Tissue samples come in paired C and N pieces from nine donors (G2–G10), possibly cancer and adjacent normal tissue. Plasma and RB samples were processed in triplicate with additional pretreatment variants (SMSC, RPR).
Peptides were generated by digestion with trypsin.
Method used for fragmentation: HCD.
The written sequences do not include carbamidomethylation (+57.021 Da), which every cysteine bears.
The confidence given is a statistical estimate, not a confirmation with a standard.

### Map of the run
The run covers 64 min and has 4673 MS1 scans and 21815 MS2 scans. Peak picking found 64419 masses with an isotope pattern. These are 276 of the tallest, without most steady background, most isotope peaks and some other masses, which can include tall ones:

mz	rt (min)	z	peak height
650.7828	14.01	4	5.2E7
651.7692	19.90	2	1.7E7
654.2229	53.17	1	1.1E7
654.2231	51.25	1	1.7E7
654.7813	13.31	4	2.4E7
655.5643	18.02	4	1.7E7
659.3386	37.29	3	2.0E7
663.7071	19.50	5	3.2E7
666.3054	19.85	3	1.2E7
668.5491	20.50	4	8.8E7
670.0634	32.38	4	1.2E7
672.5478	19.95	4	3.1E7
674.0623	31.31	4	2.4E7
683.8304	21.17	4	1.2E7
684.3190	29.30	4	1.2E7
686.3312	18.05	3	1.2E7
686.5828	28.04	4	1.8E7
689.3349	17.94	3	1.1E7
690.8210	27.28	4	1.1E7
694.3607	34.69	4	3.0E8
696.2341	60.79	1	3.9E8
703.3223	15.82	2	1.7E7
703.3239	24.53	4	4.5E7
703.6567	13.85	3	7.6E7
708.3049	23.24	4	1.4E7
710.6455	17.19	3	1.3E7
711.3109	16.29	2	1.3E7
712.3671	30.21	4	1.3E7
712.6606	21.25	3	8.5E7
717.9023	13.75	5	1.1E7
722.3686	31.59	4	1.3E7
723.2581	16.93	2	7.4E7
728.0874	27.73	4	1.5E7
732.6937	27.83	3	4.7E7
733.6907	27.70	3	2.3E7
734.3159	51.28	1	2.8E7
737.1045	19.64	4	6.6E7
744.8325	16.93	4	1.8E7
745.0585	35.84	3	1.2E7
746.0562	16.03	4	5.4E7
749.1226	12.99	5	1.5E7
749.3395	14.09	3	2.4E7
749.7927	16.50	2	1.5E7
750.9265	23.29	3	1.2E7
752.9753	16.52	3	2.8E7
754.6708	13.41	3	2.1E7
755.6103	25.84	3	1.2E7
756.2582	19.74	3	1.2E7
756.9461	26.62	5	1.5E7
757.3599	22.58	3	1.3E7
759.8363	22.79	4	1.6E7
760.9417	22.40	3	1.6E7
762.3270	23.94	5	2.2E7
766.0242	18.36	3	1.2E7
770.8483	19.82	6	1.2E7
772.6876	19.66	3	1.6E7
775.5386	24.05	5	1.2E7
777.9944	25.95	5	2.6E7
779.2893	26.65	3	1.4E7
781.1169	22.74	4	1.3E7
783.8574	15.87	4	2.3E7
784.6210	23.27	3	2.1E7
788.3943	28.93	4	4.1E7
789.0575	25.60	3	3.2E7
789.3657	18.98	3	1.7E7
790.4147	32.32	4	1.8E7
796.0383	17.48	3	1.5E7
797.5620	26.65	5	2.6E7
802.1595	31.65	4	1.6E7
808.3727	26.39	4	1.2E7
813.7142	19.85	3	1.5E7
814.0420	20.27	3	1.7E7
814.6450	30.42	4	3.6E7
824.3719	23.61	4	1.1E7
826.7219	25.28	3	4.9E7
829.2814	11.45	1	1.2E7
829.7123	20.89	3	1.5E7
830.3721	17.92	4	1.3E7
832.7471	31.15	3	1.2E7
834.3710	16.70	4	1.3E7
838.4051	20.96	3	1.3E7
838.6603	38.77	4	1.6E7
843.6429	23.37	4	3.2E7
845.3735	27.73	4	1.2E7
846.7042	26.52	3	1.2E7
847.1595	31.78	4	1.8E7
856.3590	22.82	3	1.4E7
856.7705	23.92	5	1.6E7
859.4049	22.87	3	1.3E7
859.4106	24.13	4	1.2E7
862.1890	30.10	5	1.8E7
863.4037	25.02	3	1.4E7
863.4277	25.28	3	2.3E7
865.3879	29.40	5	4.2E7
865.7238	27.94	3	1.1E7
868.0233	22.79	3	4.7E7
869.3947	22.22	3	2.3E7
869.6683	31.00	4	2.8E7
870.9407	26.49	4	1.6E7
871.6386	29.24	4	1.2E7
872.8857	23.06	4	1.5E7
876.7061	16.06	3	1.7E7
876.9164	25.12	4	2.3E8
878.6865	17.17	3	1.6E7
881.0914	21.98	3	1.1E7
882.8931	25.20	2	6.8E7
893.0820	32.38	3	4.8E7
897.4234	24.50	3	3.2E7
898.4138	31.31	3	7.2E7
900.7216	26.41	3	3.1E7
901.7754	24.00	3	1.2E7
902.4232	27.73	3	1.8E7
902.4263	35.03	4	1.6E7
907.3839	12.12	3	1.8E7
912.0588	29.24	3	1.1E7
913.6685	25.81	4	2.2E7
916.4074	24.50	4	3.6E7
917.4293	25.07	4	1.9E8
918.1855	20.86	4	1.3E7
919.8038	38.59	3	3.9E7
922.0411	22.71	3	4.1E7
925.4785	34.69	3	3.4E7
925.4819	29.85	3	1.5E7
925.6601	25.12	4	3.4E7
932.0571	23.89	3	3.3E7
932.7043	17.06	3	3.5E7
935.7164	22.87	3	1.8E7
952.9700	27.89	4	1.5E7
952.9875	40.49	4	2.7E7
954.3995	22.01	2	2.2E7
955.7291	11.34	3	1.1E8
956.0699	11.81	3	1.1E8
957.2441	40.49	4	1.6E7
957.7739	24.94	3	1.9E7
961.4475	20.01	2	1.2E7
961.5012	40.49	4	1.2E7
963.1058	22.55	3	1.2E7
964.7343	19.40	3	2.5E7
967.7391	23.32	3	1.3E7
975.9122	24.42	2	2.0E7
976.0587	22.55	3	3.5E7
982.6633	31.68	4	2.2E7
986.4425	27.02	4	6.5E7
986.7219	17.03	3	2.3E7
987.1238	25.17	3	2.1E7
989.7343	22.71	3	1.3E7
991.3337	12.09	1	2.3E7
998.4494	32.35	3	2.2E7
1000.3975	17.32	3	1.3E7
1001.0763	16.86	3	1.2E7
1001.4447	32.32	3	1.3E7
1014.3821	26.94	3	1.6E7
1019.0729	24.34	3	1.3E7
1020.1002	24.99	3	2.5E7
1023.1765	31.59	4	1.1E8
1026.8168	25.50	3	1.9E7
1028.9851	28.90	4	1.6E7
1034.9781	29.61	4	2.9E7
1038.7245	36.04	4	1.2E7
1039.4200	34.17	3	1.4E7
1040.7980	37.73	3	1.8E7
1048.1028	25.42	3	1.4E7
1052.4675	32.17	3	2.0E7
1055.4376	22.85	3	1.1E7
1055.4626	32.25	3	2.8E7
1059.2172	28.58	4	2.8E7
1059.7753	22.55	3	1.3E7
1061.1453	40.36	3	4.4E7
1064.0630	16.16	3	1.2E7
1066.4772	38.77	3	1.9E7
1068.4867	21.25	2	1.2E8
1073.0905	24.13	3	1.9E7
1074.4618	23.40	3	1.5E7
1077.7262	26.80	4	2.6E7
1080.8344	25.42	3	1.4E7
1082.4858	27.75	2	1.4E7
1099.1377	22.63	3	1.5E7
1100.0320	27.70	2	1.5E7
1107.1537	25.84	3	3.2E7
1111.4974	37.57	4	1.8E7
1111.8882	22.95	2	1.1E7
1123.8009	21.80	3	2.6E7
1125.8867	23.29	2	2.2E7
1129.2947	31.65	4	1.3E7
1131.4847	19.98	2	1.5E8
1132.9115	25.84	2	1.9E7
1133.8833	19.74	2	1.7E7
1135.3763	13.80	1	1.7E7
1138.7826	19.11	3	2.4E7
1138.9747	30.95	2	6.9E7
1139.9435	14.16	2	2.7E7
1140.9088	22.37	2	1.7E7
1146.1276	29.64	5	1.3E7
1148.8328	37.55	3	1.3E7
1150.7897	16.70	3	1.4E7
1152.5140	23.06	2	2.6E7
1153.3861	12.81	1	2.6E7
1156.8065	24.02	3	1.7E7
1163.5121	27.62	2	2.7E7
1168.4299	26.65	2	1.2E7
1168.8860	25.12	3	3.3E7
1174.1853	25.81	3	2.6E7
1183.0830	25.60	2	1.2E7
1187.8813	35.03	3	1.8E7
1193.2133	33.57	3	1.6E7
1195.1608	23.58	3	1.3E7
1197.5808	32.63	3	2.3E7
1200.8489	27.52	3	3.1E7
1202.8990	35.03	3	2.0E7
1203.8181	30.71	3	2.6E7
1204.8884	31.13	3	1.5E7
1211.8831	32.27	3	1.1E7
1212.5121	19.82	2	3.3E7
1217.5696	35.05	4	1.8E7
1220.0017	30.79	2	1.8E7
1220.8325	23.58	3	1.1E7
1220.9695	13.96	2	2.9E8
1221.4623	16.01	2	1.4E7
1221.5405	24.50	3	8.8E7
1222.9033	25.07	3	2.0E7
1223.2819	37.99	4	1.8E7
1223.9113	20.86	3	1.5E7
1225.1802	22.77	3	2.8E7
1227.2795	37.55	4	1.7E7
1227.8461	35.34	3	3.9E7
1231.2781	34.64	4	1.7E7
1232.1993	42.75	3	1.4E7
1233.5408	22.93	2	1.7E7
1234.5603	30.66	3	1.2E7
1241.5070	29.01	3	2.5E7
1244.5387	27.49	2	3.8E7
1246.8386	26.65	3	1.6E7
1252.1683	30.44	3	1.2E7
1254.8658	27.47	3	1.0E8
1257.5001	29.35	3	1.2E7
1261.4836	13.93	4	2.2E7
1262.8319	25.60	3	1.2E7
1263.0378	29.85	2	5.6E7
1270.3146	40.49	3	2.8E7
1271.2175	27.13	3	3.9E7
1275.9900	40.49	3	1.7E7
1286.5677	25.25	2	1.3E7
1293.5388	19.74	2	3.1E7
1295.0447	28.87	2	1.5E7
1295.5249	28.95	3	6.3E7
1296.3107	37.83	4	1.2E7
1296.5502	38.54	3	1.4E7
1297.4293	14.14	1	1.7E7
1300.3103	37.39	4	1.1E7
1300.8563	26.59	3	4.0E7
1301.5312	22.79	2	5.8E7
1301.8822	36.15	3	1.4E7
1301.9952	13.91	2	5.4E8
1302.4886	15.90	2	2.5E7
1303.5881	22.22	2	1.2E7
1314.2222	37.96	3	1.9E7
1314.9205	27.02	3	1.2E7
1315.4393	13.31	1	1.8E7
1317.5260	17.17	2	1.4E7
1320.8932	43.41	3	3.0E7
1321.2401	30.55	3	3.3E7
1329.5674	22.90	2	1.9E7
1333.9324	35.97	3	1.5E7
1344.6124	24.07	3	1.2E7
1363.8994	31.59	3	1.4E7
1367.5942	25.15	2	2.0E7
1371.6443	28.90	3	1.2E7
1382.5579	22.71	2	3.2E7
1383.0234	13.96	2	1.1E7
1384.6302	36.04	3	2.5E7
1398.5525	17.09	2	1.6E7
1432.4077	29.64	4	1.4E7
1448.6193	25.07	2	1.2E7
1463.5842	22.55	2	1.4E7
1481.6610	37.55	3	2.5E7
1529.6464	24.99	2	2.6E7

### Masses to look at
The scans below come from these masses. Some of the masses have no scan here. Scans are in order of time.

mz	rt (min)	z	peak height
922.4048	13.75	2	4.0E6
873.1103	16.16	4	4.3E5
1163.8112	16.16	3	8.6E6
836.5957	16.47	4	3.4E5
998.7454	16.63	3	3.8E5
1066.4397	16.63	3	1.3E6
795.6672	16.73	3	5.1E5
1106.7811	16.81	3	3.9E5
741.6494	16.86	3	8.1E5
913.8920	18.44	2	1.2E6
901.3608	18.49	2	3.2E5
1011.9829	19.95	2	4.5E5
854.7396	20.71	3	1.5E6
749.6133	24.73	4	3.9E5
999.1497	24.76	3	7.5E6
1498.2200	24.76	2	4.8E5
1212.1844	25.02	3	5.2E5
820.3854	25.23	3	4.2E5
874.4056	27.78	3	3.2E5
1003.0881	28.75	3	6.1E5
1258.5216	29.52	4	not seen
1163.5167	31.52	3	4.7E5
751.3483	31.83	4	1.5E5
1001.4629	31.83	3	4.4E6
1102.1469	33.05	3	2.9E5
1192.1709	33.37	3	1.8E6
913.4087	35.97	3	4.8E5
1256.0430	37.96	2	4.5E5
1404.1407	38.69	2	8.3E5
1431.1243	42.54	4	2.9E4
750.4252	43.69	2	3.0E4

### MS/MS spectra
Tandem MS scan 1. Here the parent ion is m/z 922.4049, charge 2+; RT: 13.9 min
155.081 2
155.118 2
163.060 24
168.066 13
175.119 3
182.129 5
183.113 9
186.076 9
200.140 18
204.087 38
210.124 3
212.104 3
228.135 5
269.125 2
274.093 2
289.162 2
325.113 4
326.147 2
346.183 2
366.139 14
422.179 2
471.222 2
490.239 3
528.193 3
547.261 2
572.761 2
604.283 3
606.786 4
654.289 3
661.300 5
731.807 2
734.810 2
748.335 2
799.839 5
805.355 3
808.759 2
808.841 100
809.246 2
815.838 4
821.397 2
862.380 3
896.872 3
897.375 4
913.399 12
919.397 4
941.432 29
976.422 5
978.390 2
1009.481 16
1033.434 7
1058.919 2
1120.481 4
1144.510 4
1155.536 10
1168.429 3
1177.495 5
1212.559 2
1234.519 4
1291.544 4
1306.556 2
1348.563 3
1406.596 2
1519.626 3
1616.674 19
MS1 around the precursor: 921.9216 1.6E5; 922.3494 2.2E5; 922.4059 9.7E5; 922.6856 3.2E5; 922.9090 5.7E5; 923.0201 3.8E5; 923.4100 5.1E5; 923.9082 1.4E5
Leading candidate: QVPGGGGGGGSGGGGGSGGGGSGGGR
Match probability: 98%
Not ruled out: none close
Peak assignments: 155.081 internal PG | 175.119 y1 | 200.140 a2 | 210.124 b2-H2O | 212.104 internal PGG | 228.135 b2 | 269.125 internal PGGG | 289.162 y3 | 326.147 internal PGGGG | 346.183 y4 | 490.239 y6 | 547.261 y7 | 604.283 y8 | 661.300 y9 | 731.807 y22++ | 748.335 y10 | 799.839 y24-H2O++ | 805.355 y11 | 808.841 y24++ | 862.380 y12 | 913.399 precursor-H2O++ | 919.397 y13 | 976.422 y14 | 1033.434 y15 | 1120.481 y16 | 1177.495 y17 | 1234.519 y18 | 1291.544 y19 | 1348.563 y20 | 1519.626 y23 | 1616.674 y24

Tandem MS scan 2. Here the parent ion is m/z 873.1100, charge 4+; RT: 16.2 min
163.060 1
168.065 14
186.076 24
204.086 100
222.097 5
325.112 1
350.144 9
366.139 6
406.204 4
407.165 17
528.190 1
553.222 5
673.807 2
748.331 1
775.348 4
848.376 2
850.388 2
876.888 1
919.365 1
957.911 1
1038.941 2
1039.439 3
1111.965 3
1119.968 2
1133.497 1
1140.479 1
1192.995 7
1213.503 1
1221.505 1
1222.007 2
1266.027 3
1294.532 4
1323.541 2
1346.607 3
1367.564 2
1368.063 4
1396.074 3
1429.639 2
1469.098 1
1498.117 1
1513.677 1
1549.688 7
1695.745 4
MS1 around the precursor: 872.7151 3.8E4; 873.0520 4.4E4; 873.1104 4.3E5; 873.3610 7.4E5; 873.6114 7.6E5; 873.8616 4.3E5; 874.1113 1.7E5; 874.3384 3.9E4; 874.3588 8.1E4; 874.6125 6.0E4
Leading candidate: NVTLHCTDGSSR with an N-glycan of about 2143 Da, composition not settled
Match probability: 90%
Not ruled out: none close
Peak assignments: 168.065 HexNAc-2H2O | 186.076 HexNAc-H2O | 204.086 HexNAc | 366.139 HexHexNAc | 406.204 y4 | 528.190 Hex2HexNAc | 673.807 Y0++ | 775.348 Y1++ | 848.376 Y1+Fuc++ | 876.888 Y2++ | 919.365 y8 | 957.911 Y3++ | 1038.941 Y4++ | 1039.439 Y4++ 13C | 1119.968 Y5++ | 1133.497 y10 | 1346.607 Y0 | 1549.688 Y1 | 1695.745 Y1+Fuc

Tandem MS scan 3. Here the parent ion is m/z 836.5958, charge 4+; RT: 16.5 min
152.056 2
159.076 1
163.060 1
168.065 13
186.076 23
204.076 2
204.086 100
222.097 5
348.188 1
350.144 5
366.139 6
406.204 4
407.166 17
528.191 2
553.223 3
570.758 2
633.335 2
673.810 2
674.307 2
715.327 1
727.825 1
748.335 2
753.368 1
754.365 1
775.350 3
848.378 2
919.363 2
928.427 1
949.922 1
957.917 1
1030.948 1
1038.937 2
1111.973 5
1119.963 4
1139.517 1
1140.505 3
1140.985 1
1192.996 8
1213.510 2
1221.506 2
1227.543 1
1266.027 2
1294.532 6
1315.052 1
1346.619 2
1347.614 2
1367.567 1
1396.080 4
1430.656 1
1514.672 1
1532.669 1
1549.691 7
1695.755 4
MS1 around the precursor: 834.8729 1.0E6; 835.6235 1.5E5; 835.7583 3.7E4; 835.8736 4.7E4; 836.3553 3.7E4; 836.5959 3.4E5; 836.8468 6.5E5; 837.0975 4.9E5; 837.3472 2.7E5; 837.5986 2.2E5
Leading candidate: none found

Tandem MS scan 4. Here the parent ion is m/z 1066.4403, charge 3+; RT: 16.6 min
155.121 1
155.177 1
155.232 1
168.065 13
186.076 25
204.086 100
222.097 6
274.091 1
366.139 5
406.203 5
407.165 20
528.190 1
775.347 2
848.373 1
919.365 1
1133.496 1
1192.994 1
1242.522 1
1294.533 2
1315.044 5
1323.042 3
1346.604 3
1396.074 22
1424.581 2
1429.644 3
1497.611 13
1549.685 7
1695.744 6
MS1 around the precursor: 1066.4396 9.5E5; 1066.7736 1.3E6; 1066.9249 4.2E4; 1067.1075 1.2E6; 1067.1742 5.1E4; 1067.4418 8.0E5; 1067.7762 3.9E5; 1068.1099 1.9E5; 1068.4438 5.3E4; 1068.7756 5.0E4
Leading candidate: N[Glycan:HexNAc6Hex3Fuc1]VTLHCTDGSSR
Match probability: 90%
Not ruled out: none close
Peak assignments: 168.065 HexNAc-2H2O | 186.076 HexNAc-H2O | 204.086 HexNAc | 366.139 HexHexNAc | 406.203 y4 | 528.190 Hex2HexNAc | 775.347 Y1++ | 848.373 Y1+Fuc++ | 919.365 y8 | 1133.496 y10 | 1346.604 Y0 | 1549.685 Y1 | 1695.744 Y1+Fuc

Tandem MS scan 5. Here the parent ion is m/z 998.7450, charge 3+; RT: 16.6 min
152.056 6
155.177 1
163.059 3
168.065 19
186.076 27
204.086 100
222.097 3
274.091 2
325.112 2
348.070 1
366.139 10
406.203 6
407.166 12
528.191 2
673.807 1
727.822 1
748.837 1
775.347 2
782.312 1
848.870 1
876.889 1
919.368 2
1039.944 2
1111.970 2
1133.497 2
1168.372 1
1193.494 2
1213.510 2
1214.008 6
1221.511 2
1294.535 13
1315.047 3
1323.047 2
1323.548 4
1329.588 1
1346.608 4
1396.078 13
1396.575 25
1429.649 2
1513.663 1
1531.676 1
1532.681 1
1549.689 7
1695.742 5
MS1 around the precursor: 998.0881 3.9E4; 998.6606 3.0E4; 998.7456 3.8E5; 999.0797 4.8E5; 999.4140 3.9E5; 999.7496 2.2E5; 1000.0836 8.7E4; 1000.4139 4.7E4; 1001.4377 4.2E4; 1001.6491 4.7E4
Leading candidate: N[Glycan:HexNAc5Hex3Fuc1]VTLHCTDGSSR
Match probability: 90%
Not ruled out: none close
Peak assignments: 168.065 HexNAc-2H2O | 186.076 HexNAc-H2O | 204.086 HexNAc | 366.139 HexHexNAc | 406.203 y4 | 528.191 Hex2HexNAc | 673.807 Y0++ | 775.347 Y1++ | 782.312 y7 | 876.889 Y2++ | 919.368 y8 | 1133.497 y10 | 1346.608 Y0 | 1549.689 Y1 | 1695.742 Y1+Fuc

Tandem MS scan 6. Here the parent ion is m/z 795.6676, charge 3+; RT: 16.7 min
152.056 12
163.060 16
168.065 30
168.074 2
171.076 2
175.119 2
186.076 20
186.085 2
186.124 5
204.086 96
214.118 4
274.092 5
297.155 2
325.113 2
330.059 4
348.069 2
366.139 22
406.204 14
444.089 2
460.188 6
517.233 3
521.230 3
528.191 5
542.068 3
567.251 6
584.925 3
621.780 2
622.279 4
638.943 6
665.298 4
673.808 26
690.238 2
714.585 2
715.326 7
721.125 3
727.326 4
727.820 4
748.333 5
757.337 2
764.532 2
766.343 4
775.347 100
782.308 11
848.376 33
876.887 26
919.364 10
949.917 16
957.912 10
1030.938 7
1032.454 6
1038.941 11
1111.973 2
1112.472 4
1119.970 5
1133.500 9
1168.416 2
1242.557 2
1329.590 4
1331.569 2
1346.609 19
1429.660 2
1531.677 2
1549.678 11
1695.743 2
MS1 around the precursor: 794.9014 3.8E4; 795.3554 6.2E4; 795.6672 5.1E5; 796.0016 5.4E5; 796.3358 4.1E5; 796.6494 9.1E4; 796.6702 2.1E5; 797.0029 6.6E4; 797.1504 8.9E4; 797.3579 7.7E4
Leading candidate: N[Glycan:HexNAc2Hex3Fuc1]VTLHCTDGSSR
Match probability: 90%
Not ruled out: none close
Peak assignments: 168.065 HexNAc-2H2O | 175.119 y1 | 186.076 HexNAc-H2O | 186.124 a2 | 204.086 HexNAc | 214.118 b2 | 297.155 b3-H2O | 366.139 HexHexNAc | 406.204 y4 | 460.188 y8++ | 517.233 Y1+++ | 521.230 y5 | 528.191 Hex2HexNAc | 567.251 y10++ | 584.925 Y2+++ | 622.279 y6 | 638.943 Y3+++ | 673.808 Y0++ | 775.347 Y1++ | 782.308 y7 | 848.376 Y1+Fuc++ | 876.887 Y2++ | 919.364 y8 | 949.917 Y2+Fuc++ | 957.912 Y3++ | 1032.454 y9 | 1038.941 Y4++ | 1119.970 Y5++ | 1133.500 y10 | 1346.609 Y0 | 1549.678 Y1 | 1695.743 Y1+Fuc

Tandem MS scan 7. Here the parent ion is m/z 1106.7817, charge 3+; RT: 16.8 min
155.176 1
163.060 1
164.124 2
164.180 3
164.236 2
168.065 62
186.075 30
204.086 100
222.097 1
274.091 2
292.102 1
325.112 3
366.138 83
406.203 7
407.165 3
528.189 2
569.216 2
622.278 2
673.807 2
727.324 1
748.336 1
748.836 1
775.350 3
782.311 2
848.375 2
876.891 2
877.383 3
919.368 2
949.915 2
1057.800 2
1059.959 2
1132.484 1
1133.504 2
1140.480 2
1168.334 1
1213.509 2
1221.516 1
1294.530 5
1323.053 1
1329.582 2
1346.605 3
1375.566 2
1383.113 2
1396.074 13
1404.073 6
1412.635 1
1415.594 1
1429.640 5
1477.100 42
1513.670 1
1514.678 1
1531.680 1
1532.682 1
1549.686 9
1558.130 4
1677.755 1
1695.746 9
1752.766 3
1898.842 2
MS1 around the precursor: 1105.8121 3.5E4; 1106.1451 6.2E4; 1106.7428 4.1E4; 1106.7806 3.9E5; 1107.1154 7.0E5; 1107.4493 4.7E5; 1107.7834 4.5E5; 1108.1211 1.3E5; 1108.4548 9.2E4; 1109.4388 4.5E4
Leading candidate: NVTLHCTDGSSR, glycosylated (about 1972 Da of glycan, composition uncertain)
Match probability: 90%
Not ruled out: none close
Peak assignments: 168.065 HexNAc-2H2O | 186.075 HexNAc-H2O | 204.086 HexNAc | 366.138 HexHexNAc | 406.203 y4 | 528.189 Hex2HexNAc | 622.278 y6 | 673.807 Y0++ | 775.350 Y1++ | 782.311 y7 | 848.375 Y1+Fuc++ | 876.891 Y2++ | 919.368 y8 | 949.915 Y2+Fuc++ | 1133.504 y10 | 1346.605 Y0 | 1549.686 Y1 | 1695.746 Y1+Fuc | 1752.766 Y2 | 1898.842 Y2+Fuc

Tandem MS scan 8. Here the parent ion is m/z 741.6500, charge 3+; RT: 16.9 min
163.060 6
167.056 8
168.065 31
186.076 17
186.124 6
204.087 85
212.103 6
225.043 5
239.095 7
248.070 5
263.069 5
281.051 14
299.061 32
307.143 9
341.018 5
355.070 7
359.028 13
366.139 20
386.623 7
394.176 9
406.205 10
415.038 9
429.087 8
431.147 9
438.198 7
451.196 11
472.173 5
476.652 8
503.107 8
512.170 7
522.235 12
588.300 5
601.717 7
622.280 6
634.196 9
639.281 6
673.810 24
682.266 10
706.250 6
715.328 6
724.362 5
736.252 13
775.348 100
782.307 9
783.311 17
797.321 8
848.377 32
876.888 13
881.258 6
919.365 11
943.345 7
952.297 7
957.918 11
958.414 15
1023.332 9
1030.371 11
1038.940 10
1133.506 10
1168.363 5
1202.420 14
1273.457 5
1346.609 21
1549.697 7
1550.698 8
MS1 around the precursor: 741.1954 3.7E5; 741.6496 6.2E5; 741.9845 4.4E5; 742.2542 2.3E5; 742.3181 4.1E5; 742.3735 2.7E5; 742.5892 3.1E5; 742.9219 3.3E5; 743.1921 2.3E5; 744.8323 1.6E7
Leading candidate: N[Glycan:HexNAc2Hex2Fuc1]VTLHCTDGSSR
Match probability: 90%
Not ruled out: none close
Peak assignments: 168.065 HexNAc-2H2O | 186.076 HexNAc-H2O | 186.124 a2 | 204.087 HexNAc | 366.139 HexHexNAc | 406.205 y4 | 622.280 y6 | 673.810 Y0++ | 775.348 Y1++ | 782.307 y7 | 848.377 Y1+Fuc++ | 876.888 Y2++ | 919.365 y8 | 957.918 Y3++ | 958.414 Y3++ 13C | 1038.940 Y4++ | 1133.506 y10 | 1346.609 Y0 | 1549.697 Y1 | 1550.698 Y1 13C

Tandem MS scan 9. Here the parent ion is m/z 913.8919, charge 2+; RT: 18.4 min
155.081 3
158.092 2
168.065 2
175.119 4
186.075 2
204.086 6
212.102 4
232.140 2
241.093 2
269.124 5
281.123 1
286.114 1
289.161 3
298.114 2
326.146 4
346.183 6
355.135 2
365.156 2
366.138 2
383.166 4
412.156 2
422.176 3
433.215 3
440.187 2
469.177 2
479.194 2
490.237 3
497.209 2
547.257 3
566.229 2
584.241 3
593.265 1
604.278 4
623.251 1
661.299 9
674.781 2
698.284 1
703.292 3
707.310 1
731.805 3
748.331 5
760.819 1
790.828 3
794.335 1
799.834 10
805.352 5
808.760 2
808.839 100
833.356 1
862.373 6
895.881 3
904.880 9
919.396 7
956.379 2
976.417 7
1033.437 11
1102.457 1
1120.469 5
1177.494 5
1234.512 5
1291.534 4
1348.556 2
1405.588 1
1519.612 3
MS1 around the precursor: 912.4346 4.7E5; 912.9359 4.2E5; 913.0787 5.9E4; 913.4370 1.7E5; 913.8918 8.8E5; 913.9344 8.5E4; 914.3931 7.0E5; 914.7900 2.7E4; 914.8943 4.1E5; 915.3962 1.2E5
Compared with scan 1, the neutral mass is about 17.03 Da lighter. Recurring here: scan 1's y16, y17, y18, y19, y20, y22++, y23 and y24++.
Leading candidate: [Gln->pyro-Glu]-QVPGGGGGGGSGGGGGSGGGGSGGGR
Match probability: 99%
Not ruled out: none close
Peak assignments: 155.081 internal PG | 158.092 y1-NH3 | 175.119 y1 | 212.102 internal PGG | 232.140 y2 | 269.124 internal PGGG | 289.161 y3 | 326.146 internal PGGGG | 346.183 y4 | 383.166 internal PGGGGG | 433.215 y5 | 490.237 y6 | 547.257 y7 | 593.265 b8 | 604.278 y8 | 661.299 y9 | 674.781 y20++ | 703.292 y21++ | 707.310 b10 | 731.805 y22++ | 748.331 y10 | 794.335 b11 | 799.834 y24-H2O++ | 805.352 y11 | 808.839 y24++ | 833.356 b12-H2O | 862.373 y12 | 904.880 precursor-H2O++ | 919.396 y13 | 976.417 y14 | 1033.437 y15 | 1102.457 y16-H2O | 1120.469 y16 | 1177.494 y17 | 1234.512 y18 | 1291.534 y19 | 1348.556 y20 | 1405.588 y21 | 1519.612 y23

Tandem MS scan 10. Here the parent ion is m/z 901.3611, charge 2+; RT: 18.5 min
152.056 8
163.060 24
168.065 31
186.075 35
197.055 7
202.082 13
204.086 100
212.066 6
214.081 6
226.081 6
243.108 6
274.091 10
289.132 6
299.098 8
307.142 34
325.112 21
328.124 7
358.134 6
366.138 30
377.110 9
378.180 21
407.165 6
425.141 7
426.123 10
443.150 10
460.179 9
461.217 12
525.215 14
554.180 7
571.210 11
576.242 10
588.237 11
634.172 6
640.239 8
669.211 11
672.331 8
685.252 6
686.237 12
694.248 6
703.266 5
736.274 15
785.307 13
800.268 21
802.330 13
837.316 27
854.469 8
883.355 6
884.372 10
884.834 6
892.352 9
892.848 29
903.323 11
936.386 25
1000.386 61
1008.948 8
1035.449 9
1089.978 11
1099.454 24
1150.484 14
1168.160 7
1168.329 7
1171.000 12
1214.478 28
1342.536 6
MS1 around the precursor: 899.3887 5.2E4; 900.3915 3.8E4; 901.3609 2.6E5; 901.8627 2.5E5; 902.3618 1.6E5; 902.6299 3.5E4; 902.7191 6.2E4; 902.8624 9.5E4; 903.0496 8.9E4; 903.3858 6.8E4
Leading candidate: GSSNNQDVVTCDM[Oxidation]ACK
Match probability: 99%
Not ruled out: none close
Peak assignments: 214.081 b3-H2O | 289.132 y2-H2O | 307.142 y2 | 328.124 b4-H2O | 358.134 internal NQD | 377.110 internal TCD | 378.180 y3 | 443.150 b5-NH3 | 460.179 b5 | 461.217 y4-CH4SO | 525.215 y4 | 571.210 b6-NH3 | 576.242 y5-CH4SO | 588.237 b6 | 640.239 y5 | 685.252 b7-H2O | 686.237 b7-NH3 | 703.266 b7 | 736.274 y6-CH4SO | 785.307 b8-NH3 | 800.268 y6 | 802.330 b8 | 837.316 y7-CH4SO | 884.372 b9-NH3 | 892.352 precursor-H2O++ | 892.848 precursor-NH3++ | 936.386 y8-CH4SO | 1000.386 y8 | 1035.449 y9-CH4SO | 1099.454 y9 | 1150.484 y10-CH4SO | 1214.478 y10 | 1342.536 y11

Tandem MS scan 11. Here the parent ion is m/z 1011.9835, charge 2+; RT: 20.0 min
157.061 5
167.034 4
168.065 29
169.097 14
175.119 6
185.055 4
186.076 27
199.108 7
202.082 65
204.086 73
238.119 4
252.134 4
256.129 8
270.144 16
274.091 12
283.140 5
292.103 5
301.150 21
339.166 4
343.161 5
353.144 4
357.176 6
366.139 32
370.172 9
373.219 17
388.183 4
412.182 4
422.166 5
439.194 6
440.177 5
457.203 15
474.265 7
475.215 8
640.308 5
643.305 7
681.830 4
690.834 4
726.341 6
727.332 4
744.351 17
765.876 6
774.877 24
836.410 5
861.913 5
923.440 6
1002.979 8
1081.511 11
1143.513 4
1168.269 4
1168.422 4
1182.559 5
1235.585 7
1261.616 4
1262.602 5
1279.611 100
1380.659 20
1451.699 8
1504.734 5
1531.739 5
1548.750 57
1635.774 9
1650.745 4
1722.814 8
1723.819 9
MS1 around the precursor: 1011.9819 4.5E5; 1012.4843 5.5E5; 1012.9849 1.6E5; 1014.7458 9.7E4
Leading candidate: SNVSSPATPTASSSSSTTPTR
Match probability: 99%
Not ruled out: none close
Peak assignments: 169.097 internal PA | 175.119 y1 | 185.055 b2-NH3 | 199.108 internal TP | 202.082 b2 | 238.119 internal SPA-H2O | 252.134 internal PAT-H2O | 256.129 internal SPA | 270.144 internal PAT | 283.140 b3-H2O | 301.150 b3 | 343.161 internal SSPA | 357.176 internal SPAT | 370.172 b4-H2O | 373.219 y3 | 388.183 b4 | 457.203 b5-H2O | 474.265 y4 | 475.215 b5 | 640.308 y13++ | 643.305 b7 | 681.830 y14-H2O++ | 690.834 y14++ | 744.351 b8 | 765.876 y16-H2O++ | 774.877 y16++ | 836.410 y8 | 861.913 y18++ | 923.440 y9 | 1002.979 precursor-H2O++ | 1081.511 y11 | 1182.559 y12 | 1279.611 y13 | 1380.659 y14 | 1451.699 y15 | 1548.750 y16 | 1635.774 y17 | 1650.745 b18 | 1722.814 y18 | 1723.819 y18 13C

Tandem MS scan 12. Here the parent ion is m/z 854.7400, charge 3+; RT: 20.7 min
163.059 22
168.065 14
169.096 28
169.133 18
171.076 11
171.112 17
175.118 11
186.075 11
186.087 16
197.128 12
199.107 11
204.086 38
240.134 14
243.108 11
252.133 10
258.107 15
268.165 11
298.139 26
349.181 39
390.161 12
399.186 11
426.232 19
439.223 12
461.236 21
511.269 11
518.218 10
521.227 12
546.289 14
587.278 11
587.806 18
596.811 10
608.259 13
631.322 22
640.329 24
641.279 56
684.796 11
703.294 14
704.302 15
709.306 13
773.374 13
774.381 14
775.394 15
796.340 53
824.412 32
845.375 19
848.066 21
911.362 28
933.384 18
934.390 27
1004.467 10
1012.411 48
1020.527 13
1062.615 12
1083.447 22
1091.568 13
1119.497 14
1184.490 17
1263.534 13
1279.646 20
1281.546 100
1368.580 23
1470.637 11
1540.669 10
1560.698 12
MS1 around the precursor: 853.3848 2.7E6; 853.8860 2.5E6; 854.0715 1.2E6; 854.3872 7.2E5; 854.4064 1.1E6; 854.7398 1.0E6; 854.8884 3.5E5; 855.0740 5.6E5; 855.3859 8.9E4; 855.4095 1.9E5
Leading candidate: DPDRMP[Oxidation]GKTEPETAGPNQVHNVR as its M+1 isotope
Match probability: 45%
Not ruled out: DPDRM[Oxidation]PGKTEPETAGPNQVHNVR as its M+1 isotope 5%
Peak assignments (best match): 175.118 y1 | 546.289 y10++ | 587.806 y11-H2O++ | 596.811 y11++ | 774.381 y14++ | 1020.527 y9 | 1091.568 y10 | 1470.637 b13

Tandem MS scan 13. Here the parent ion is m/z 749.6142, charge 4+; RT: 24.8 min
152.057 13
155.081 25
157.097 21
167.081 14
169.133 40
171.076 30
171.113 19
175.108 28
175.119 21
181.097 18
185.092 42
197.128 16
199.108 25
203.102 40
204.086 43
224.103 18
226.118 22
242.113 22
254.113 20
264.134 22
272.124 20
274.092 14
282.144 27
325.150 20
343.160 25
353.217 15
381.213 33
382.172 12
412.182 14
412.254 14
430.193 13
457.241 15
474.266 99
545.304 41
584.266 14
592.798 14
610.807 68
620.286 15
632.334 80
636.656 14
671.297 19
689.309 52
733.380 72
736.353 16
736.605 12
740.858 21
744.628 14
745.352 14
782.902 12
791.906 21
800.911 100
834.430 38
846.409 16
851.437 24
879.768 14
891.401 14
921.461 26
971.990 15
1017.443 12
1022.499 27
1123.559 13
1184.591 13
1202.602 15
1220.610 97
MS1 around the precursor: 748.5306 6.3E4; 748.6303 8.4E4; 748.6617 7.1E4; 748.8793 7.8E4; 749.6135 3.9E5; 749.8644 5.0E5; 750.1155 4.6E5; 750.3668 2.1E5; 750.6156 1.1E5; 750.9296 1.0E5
Leading candidate: TTSASTASTTSGPGSTPSPVPTTSTTSAPTTR
Match probability: 90%
Not ruled out: none close
Peak assignments: 155.081 internal GP | 169.133 internal PV-CO | 171.113 internal TP-CO | 175.108 a2 | 175.119 y1 | 181.097 internal TP-H2O | 185.092 b2-H2O | 197.128 internal PV | 199.108 internal TP | 203.102 b2 | 224.103 internal SGP-H2O | 242.113 internal SGP | 264.134 internal PSP-H2O | 272.124 b3-H2O | 282.144 internal PSP | 343.160 b4-H2O | 381.213 internal PSPV | 430.193 b5-H2O | 457.241 y4-NH3 | 474.266 y4 | 545.304 y5 | 610.807 y12++ | 620.286 b7 | 632.334 y6 | 689.309 b8-H2O | 733.380 y7 | 745.352 precursor-NH3++++ | 791.906 y16-H2O++ | 800.911 y16++ | 834.430 y8 | 851.437 y17++ | 891.401 b10-H2O | 921.461 y9 | 971.990 y20++ | 1123.559 y11 | 1202.602 y12-H2O | 1220.610 y12

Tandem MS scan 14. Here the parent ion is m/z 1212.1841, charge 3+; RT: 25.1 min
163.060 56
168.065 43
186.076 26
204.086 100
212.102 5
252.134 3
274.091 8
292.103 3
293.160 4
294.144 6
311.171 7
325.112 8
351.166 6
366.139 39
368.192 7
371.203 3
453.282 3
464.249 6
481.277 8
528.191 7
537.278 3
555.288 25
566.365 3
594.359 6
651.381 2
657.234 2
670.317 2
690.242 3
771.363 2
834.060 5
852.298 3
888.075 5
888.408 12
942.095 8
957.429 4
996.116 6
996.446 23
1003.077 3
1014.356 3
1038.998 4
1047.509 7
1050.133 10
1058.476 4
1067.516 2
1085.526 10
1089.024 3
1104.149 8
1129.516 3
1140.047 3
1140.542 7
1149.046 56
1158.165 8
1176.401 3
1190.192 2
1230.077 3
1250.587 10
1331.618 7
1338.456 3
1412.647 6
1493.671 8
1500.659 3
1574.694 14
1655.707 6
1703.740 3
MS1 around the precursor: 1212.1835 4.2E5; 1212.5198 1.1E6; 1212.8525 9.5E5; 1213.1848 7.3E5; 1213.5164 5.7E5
Leading candidate: NPVGLIGAENATGETDPSHSK, glycosylated (about 1541 Da of glycan, composition uncertain)
Match probability: 90%
Not ruled out: none close
Peak assignments: 168.065 HexNAc-2H2O | 186.076 HexNAc-H2O | 204.086 HexNAc | 212.102 b2 | 293.160 b3-H2O | 294.144 b3-NH3 | 311.171 b3 | 351.166 b4-NH3 | 366.139 HexHexNAc | 368.192 b4 | 371.203 y3 | 453.282 a5 | 464.249 b5-NH3 | 481.277 b5 | 528.191 Hex2HexNAc | 537.278 y5-H2O | 555.288 y5 | 566.365 a6 | 594.359 b6 | 651.381 b7 | 670.317 y6 | 771.363 y7 | 834.060 Y2+++ | 888.075 Y3+++ | 888.408 Y3+++ 13C | 942.095 Y4+++ | 957.429 y9 | 996.116 Y5+++ | 1047.509 Y0++ | 1058.476 y10 | 1129.516 y11 | 1149.046 Y1++ | 1250.587 Y2++ | 1331.618 Y3++ | 1412.647 Y4++ | 1493.671 Y5++ | 1500.659 y15

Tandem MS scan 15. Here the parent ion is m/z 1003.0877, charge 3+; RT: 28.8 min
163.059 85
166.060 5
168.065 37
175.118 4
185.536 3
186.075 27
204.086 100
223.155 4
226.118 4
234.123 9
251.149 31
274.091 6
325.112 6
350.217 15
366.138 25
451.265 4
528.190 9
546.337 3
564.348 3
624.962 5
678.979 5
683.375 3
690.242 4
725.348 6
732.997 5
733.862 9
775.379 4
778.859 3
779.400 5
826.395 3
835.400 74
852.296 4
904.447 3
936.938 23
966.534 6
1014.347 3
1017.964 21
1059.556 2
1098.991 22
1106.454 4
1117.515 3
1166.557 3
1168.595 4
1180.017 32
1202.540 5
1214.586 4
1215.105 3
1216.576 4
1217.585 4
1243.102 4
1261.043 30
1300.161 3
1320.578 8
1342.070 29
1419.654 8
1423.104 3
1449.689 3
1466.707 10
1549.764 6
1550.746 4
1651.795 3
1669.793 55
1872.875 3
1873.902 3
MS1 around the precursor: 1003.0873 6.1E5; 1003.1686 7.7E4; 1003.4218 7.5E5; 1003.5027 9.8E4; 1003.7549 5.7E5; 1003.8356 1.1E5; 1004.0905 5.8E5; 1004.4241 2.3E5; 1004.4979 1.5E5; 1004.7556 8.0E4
Leading candidate: LHVTLYNCSFGR, glycosylated (about 1541 Da of glycan, composition uncertain)
Match probability: 90%
Not ruled out: none close
Peak assignments: 168.065 HexNAc-2H2O | 175.118 y1 | 186.075 HexNAc-H2O | 204.086 HexNAc | 223.155 a2 | 251.149 b2 | 350.217 b3 | 366.138 HexHexNAc | 451.265 b4 | 528.190 Hex2HexNAc | 546.337 b5-H2O | 564.348 b5 | 624.962 Y2+++ | 678.979 Y3+++ | 732.997 Y4+++ | 733.862 Y0++ | 835.400 Y1++ | 936.938 Y2++ | 1017.964 Y3++ | 1098.991 Y4++ | 1117.515 y9 | 1180.017 Y5++ | 1216.576 y10 | 1217.585 y10 13C | 1466.707 Y0 | 1669.793 Y1 | 1872.875 Y2

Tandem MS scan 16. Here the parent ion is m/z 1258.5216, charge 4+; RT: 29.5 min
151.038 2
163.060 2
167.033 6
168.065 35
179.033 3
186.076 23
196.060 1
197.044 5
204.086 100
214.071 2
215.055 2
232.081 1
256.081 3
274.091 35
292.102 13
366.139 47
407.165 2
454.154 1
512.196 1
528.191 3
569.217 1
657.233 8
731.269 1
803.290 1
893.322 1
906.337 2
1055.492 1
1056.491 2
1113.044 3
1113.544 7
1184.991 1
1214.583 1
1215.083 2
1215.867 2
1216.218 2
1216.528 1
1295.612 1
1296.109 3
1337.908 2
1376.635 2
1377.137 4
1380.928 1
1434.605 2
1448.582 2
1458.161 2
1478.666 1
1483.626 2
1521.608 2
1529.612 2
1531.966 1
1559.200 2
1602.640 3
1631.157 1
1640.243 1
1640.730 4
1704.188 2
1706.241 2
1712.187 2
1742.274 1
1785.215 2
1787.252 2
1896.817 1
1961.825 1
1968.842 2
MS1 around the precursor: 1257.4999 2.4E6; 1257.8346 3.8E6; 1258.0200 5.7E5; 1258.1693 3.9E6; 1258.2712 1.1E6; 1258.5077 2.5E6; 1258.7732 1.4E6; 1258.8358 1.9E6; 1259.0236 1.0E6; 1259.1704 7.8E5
Leading candidate: unidentified

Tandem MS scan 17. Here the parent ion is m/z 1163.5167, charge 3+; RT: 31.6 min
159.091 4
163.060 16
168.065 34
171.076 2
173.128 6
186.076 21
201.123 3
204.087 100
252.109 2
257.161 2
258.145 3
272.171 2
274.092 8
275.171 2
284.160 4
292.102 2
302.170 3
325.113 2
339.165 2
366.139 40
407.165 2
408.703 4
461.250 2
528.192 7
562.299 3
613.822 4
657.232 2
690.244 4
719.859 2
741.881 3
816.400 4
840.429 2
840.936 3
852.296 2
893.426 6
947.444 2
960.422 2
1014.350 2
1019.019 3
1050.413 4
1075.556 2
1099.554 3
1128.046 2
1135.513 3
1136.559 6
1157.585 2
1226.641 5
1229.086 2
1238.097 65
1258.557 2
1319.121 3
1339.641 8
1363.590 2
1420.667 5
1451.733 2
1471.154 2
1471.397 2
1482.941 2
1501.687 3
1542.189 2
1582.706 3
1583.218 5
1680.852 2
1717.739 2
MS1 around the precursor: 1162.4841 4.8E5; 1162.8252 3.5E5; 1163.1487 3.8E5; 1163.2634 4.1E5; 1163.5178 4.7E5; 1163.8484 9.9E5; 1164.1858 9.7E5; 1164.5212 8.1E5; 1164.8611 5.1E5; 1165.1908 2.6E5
Leading candidate: SITVTLGAHNITEEEDTWQK plus an N-glycan near 1216 Da; its composition is open
Match probability: 90%
Not ruled out: none close
Peak assignments: 159.091 immonium W | 168.065 HexNAc-2H2O | 173.128 a2 | 186.076 HexNAc-H2O | 201.123 b2 | 204.087 HexNAc | 252.109 internal HN | 257.161 y2-H2O | 258.145 y2-NH3 | 275.171 y2 | 284.160 b3-H2O | 302.170 b3 | 339.165 y5++ | 366.139 HexHexNAc | 461.250 y3 | 528.192 Hex2HexNAc | 562.299 y4 | 893.426 Y2+++ | 947.444 Y3+++ | 1136.559 Y0++ | 1238.097 Y1++ | 1339.641 Y2++ | 1420.667 Y3++ | 1501.687 Y4++ | 1582.706 y13-H2O

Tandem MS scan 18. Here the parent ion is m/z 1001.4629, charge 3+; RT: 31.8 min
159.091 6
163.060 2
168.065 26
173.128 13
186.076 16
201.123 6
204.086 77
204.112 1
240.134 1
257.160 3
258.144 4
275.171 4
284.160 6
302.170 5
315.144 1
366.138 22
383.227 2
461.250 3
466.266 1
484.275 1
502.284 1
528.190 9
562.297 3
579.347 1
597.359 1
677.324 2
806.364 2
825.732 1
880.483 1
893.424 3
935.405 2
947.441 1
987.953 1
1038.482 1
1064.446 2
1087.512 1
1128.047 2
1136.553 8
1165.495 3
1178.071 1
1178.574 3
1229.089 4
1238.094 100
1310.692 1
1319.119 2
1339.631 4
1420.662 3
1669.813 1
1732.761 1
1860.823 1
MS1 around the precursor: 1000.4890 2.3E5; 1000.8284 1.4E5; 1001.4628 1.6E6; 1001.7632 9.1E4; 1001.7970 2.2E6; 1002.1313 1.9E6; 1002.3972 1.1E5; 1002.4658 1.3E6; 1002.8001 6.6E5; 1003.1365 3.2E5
Leading candidate: SITVTLGAHN[Glycan:HexNAc2Hex2]ITEEEDTWQK
Match probability: 90%
Not ruled out: none close
Peak assignments: 159.091 immonium W | 168.065 HexNAc-2H2O | 173.128 a2 | 186.076 HexNAc-H2O | 201.123 b2 | 204.086 HexNAc | 257.160 y2-H2O | 258.144 y2-NH3 | 275.171 y2 | 284.160 b3-H2O | 302.170 b3 | 315.144 internal WQ | 366.138 HexHexNAc | 383.227 b4-H2O | 461.250 y3 | 484.275 b5-H2O | 502.284 b5 | 528.190 Hex2HexNAc | 562.297 y4 | 597.359 b6-H2O | 677.324 y5 | 806.364 y6 | 825.732 Y1+++ | 880.483 b9 | 893.424 Y2+++ | 935.405 y7 | 947.441 Y3+++ | 1064.446 y8 | 1136.553 Y0++ | 1165.495 y9 | 1238.094 Y1++ | 1339.631 Y2++ | 1420.662 Y3++

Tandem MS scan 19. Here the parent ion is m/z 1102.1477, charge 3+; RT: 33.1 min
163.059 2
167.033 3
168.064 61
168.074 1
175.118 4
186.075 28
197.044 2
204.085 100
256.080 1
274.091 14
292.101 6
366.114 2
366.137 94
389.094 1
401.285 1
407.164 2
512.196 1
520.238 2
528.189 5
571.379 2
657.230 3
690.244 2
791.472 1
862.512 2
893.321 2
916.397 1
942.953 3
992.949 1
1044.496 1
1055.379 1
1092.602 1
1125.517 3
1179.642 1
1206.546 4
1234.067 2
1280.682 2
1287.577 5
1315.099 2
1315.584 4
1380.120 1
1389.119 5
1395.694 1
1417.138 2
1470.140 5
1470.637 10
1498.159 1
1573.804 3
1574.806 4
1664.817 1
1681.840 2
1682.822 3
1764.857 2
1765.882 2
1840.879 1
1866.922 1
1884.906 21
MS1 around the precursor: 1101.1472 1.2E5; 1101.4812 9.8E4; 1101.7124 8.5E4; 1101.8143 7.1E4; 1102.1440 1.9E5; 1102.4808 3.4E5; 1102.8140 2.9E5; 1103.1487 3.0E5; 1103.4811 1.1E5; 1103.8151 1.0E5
Leading candidate: TANDTSTEAYNLLLR, glycosylated (about 1623 Da of glycan, composition uncertain)
Match probability: 90%
Not ruled out: none close
Peak assignments: 168.064 HexNAc-2H2O | 175.118 y1 | 186.075 HexNAc-H2O | 204.085 HexNAc | 366.137 HexHexNAc | 401.285 y3 | 528.189 Hex2HexNAc | 791.472 y6 | 862.512 y7 | 942.953 Y1++ | 1044.496 Y2++ | 1092.602 y9 | 1125.517 Y3++ | 1179.642 y10 | 1206.546 Y4++ | 1280.682 y11 | 1287.577 Y5++ | 1395.694 y12 | 1681.840 Y0 | 1884.906 Y1

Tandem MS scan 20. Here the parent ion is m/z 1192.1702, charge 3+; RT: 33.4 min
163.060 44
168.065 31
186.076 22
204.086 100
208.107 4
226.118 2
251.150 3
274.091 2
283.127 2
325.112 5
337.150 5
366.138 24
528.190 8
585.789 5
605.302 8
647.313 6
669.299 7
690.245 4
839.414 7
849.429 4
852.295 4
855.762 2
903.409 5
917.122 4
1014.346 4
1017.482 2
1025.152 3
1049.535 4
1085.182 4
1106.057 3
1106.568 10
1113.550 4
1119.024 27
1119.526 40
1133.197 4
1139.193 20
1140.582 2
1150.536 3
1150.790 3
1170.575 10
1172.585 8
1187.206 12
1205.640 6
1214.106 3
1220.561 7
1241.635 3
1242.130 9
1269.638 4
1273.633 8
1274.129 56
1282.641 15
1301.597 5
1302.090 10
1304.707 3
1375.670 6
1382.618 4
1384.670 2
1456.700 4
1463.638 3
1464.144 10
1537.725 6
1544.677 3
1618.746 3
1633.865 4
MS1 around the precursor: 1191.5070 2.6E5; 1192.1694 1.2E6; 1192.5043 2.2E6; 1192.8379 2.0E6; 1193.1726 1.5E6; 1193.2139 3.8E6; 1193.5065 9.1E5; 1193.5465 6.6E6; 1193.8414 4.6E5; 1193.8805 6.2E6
Leading candidate: no confident match

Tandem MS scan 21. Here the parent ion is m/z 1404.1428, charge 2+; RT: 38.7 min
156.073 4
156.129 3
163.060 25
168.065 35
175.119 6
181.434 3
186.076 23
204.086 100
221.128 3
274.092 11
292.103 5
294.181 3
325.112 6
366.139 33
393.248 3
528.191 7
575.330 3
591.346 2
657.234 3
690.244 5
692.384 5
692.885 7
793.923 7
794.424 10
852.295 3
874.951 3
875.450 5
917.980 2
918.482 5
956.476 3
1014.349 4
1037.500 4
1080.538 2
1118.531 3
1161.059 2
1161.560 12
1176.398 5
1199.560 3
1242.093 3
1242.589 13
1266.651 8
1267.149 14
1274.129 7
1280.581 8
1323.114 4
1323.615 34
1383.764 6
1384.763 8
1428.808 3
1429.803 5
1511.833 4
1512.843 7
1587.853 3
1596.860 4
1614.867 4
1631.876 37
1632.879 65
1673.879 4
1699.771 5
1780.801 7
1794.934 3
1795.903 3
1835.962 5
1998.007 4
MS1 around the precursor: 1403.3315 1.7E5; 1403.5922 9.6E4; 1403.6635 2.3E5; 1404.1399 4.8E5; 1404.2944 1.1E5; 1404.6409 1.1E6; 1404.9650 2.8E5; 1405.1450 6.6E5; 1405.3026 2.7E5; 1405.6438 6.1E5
Leading candidate: unidentified

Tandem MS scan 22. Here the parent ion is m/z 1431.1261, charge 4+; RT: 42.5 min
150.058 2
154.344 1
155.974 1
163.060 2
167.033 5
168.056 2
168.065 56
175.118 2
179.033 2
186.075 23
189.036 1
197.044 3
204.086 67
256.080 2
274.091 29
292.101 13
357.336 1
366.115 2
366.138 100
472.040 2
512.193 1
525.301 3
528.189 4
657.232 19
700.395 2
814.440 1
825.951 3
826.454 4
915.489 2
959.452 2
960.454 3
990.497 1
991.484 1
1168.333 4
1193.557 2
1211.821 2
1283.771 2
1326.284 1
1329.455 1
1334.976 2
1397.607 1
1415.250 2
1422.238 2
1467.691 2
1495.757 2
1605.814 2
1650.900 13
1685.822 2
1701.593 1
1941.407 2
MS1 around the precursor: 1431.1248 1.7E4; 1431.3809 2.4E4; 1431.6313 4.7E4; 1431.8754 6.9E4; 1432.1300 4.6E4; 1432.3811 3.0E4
Leading candidate: SN[Glycan:HexNAc6Hex7Fuc1NeuAc2]YTPITNVPPEVTVLTNSPVELR
Match probability: 90%
Not ruled out: none close
Peak assignments: 168.065 HexNAc-2H2O | 175.118 y1 | 186.075 HexNAc-H2O | 204.086 HexNAc | 274.091 NeuAc-H2O | 292.101 NeuAc | 366.138 HexHexNAc | 512.193 HexHexNAcFuc | 525.301 internal PITNV | 528.189 Hex2HexNAc | 657.232 HexHexNAcNeuAc | 700.395 y6 | 814.440 y7 | 825.951 y15++ | 826.454 y15++ 13C | 915.489 y8 | 990.497 b9 | 1422.238 Y1++ | 1495.757 b14-H2O | 1650.900 y15 | 1685.822 Y4++

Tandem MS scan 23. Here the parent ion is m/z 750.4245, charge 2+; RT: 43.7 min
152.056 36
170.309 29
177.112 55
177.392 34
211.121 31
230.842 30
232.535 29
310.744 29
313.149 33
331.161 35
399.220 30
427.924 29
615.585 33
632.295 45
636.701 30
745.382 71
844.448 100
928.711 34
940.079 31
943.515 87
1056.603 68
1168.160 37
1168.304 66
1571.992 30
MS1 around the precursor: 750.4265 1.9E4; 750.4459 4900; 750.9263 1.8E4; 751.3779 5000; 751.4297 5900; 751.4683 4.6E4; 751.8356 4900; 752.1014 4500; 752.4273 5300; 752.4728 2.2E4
Leading candidate: SGSVLLVVLEEAQR
Match probability: 90%
Not ruled out: none close
Peak assignments: 313.149 b4-H2O | 331.161 b4 | 632.295 y5 | 745.382 y6 | 844.448 y7 | 943.515 y8 | 1056.603 y9

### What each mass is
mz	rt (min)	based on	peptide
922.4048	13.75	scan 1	QVPGGGGGGGSGGGGGSGGGGSGGGR
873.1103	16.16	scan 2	NVTLHCTDGSSR carrying about 2143 Da of N-glycan of unsettled composition
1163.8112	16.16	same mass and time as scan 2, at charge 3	NVTLHCTDGSSR, glycosylated (about 2143 Da of glycan, composition uncertain)
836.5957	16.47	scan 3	not assigned
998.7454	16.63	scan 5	N[Glycan:HexNAc5Hex3Fuc1]VTLHCTDGSSR
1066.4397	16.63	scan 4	N[Glycan:HexNAc6Hex3Fuc1]VTLHCTDGSSR
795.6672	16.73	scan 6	N[Glycan:HexNAc2Hex3Fuc1]VTLHCTDGSSR
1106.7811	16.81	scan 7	NVTLHCTDGSSR, glycosylated (about 1972 Da of glycan, composition uncertain)
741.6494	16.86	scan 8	N[Glycan:HexNAc2Hex2Fuc1]VTLHCTDGSSR
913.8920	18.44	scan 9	[Gln->pyro-Glu]-QVPGGGGGGGSGGGGGSGGGGSGGGR
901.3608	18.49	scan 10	GSSNNQDVVTCDM[Oxidation]ACK
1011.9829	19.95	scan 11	SNVSSPATPTASSSSSTTPTR
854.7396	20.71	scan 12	DPDRMP[Oxidation]GKTEPETAGPNQVHNVR as its M+1 isotope (only a guess)
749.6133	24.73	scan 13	TTSASTASTTSGPGSTPSPVPTTSTTSAPTTR
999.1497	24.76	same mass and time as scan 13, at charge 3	TTSASTASTTSGPGSTPSPVPTTSTTSAPTTR
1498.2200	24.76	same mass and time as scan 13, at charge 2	TTSASTASTTSGPGSTPSPVPTTSTTSAPTTR
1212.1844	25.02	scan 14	NPVGLIGAENATGETDPSHSK plus an N-glycan near 1541 Da; its composition is open
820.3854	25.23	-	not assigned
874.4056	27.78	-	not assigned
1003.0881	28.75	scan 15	LHVTLYNCSFGR plus an N-glycan near 1541 Da; its composition is open
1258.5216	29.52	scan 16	not assigned
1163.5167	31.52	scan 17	SITVTLGAHNITEEEDTWQK plus an N-glycan near 1216 Da; its composition is open
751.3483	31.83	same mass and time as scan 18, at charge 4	SITVTLGAHN[Glycan:HexNAc2Hex2]ITEEEDTWQK
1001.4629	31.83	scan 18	SITVTLGAHN[Glycan:HexNAc2Hex2]ITEEEDTWQK
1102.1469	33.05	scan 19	TANDTSTEAYNLLLR with an N-glycan of about 1623 Da, composition not settled
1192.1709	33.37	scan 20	not assigned
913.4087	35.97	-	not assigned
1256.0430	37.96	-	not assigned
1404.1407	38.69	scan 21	not assigned
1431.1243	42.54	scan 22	SN[Glycan:HexNAc6Hex7Fuc1NeuAc2]YTPITNVPPEVTVLTNSPVELR
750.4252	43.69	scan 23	SGSVLLVVLEEAQR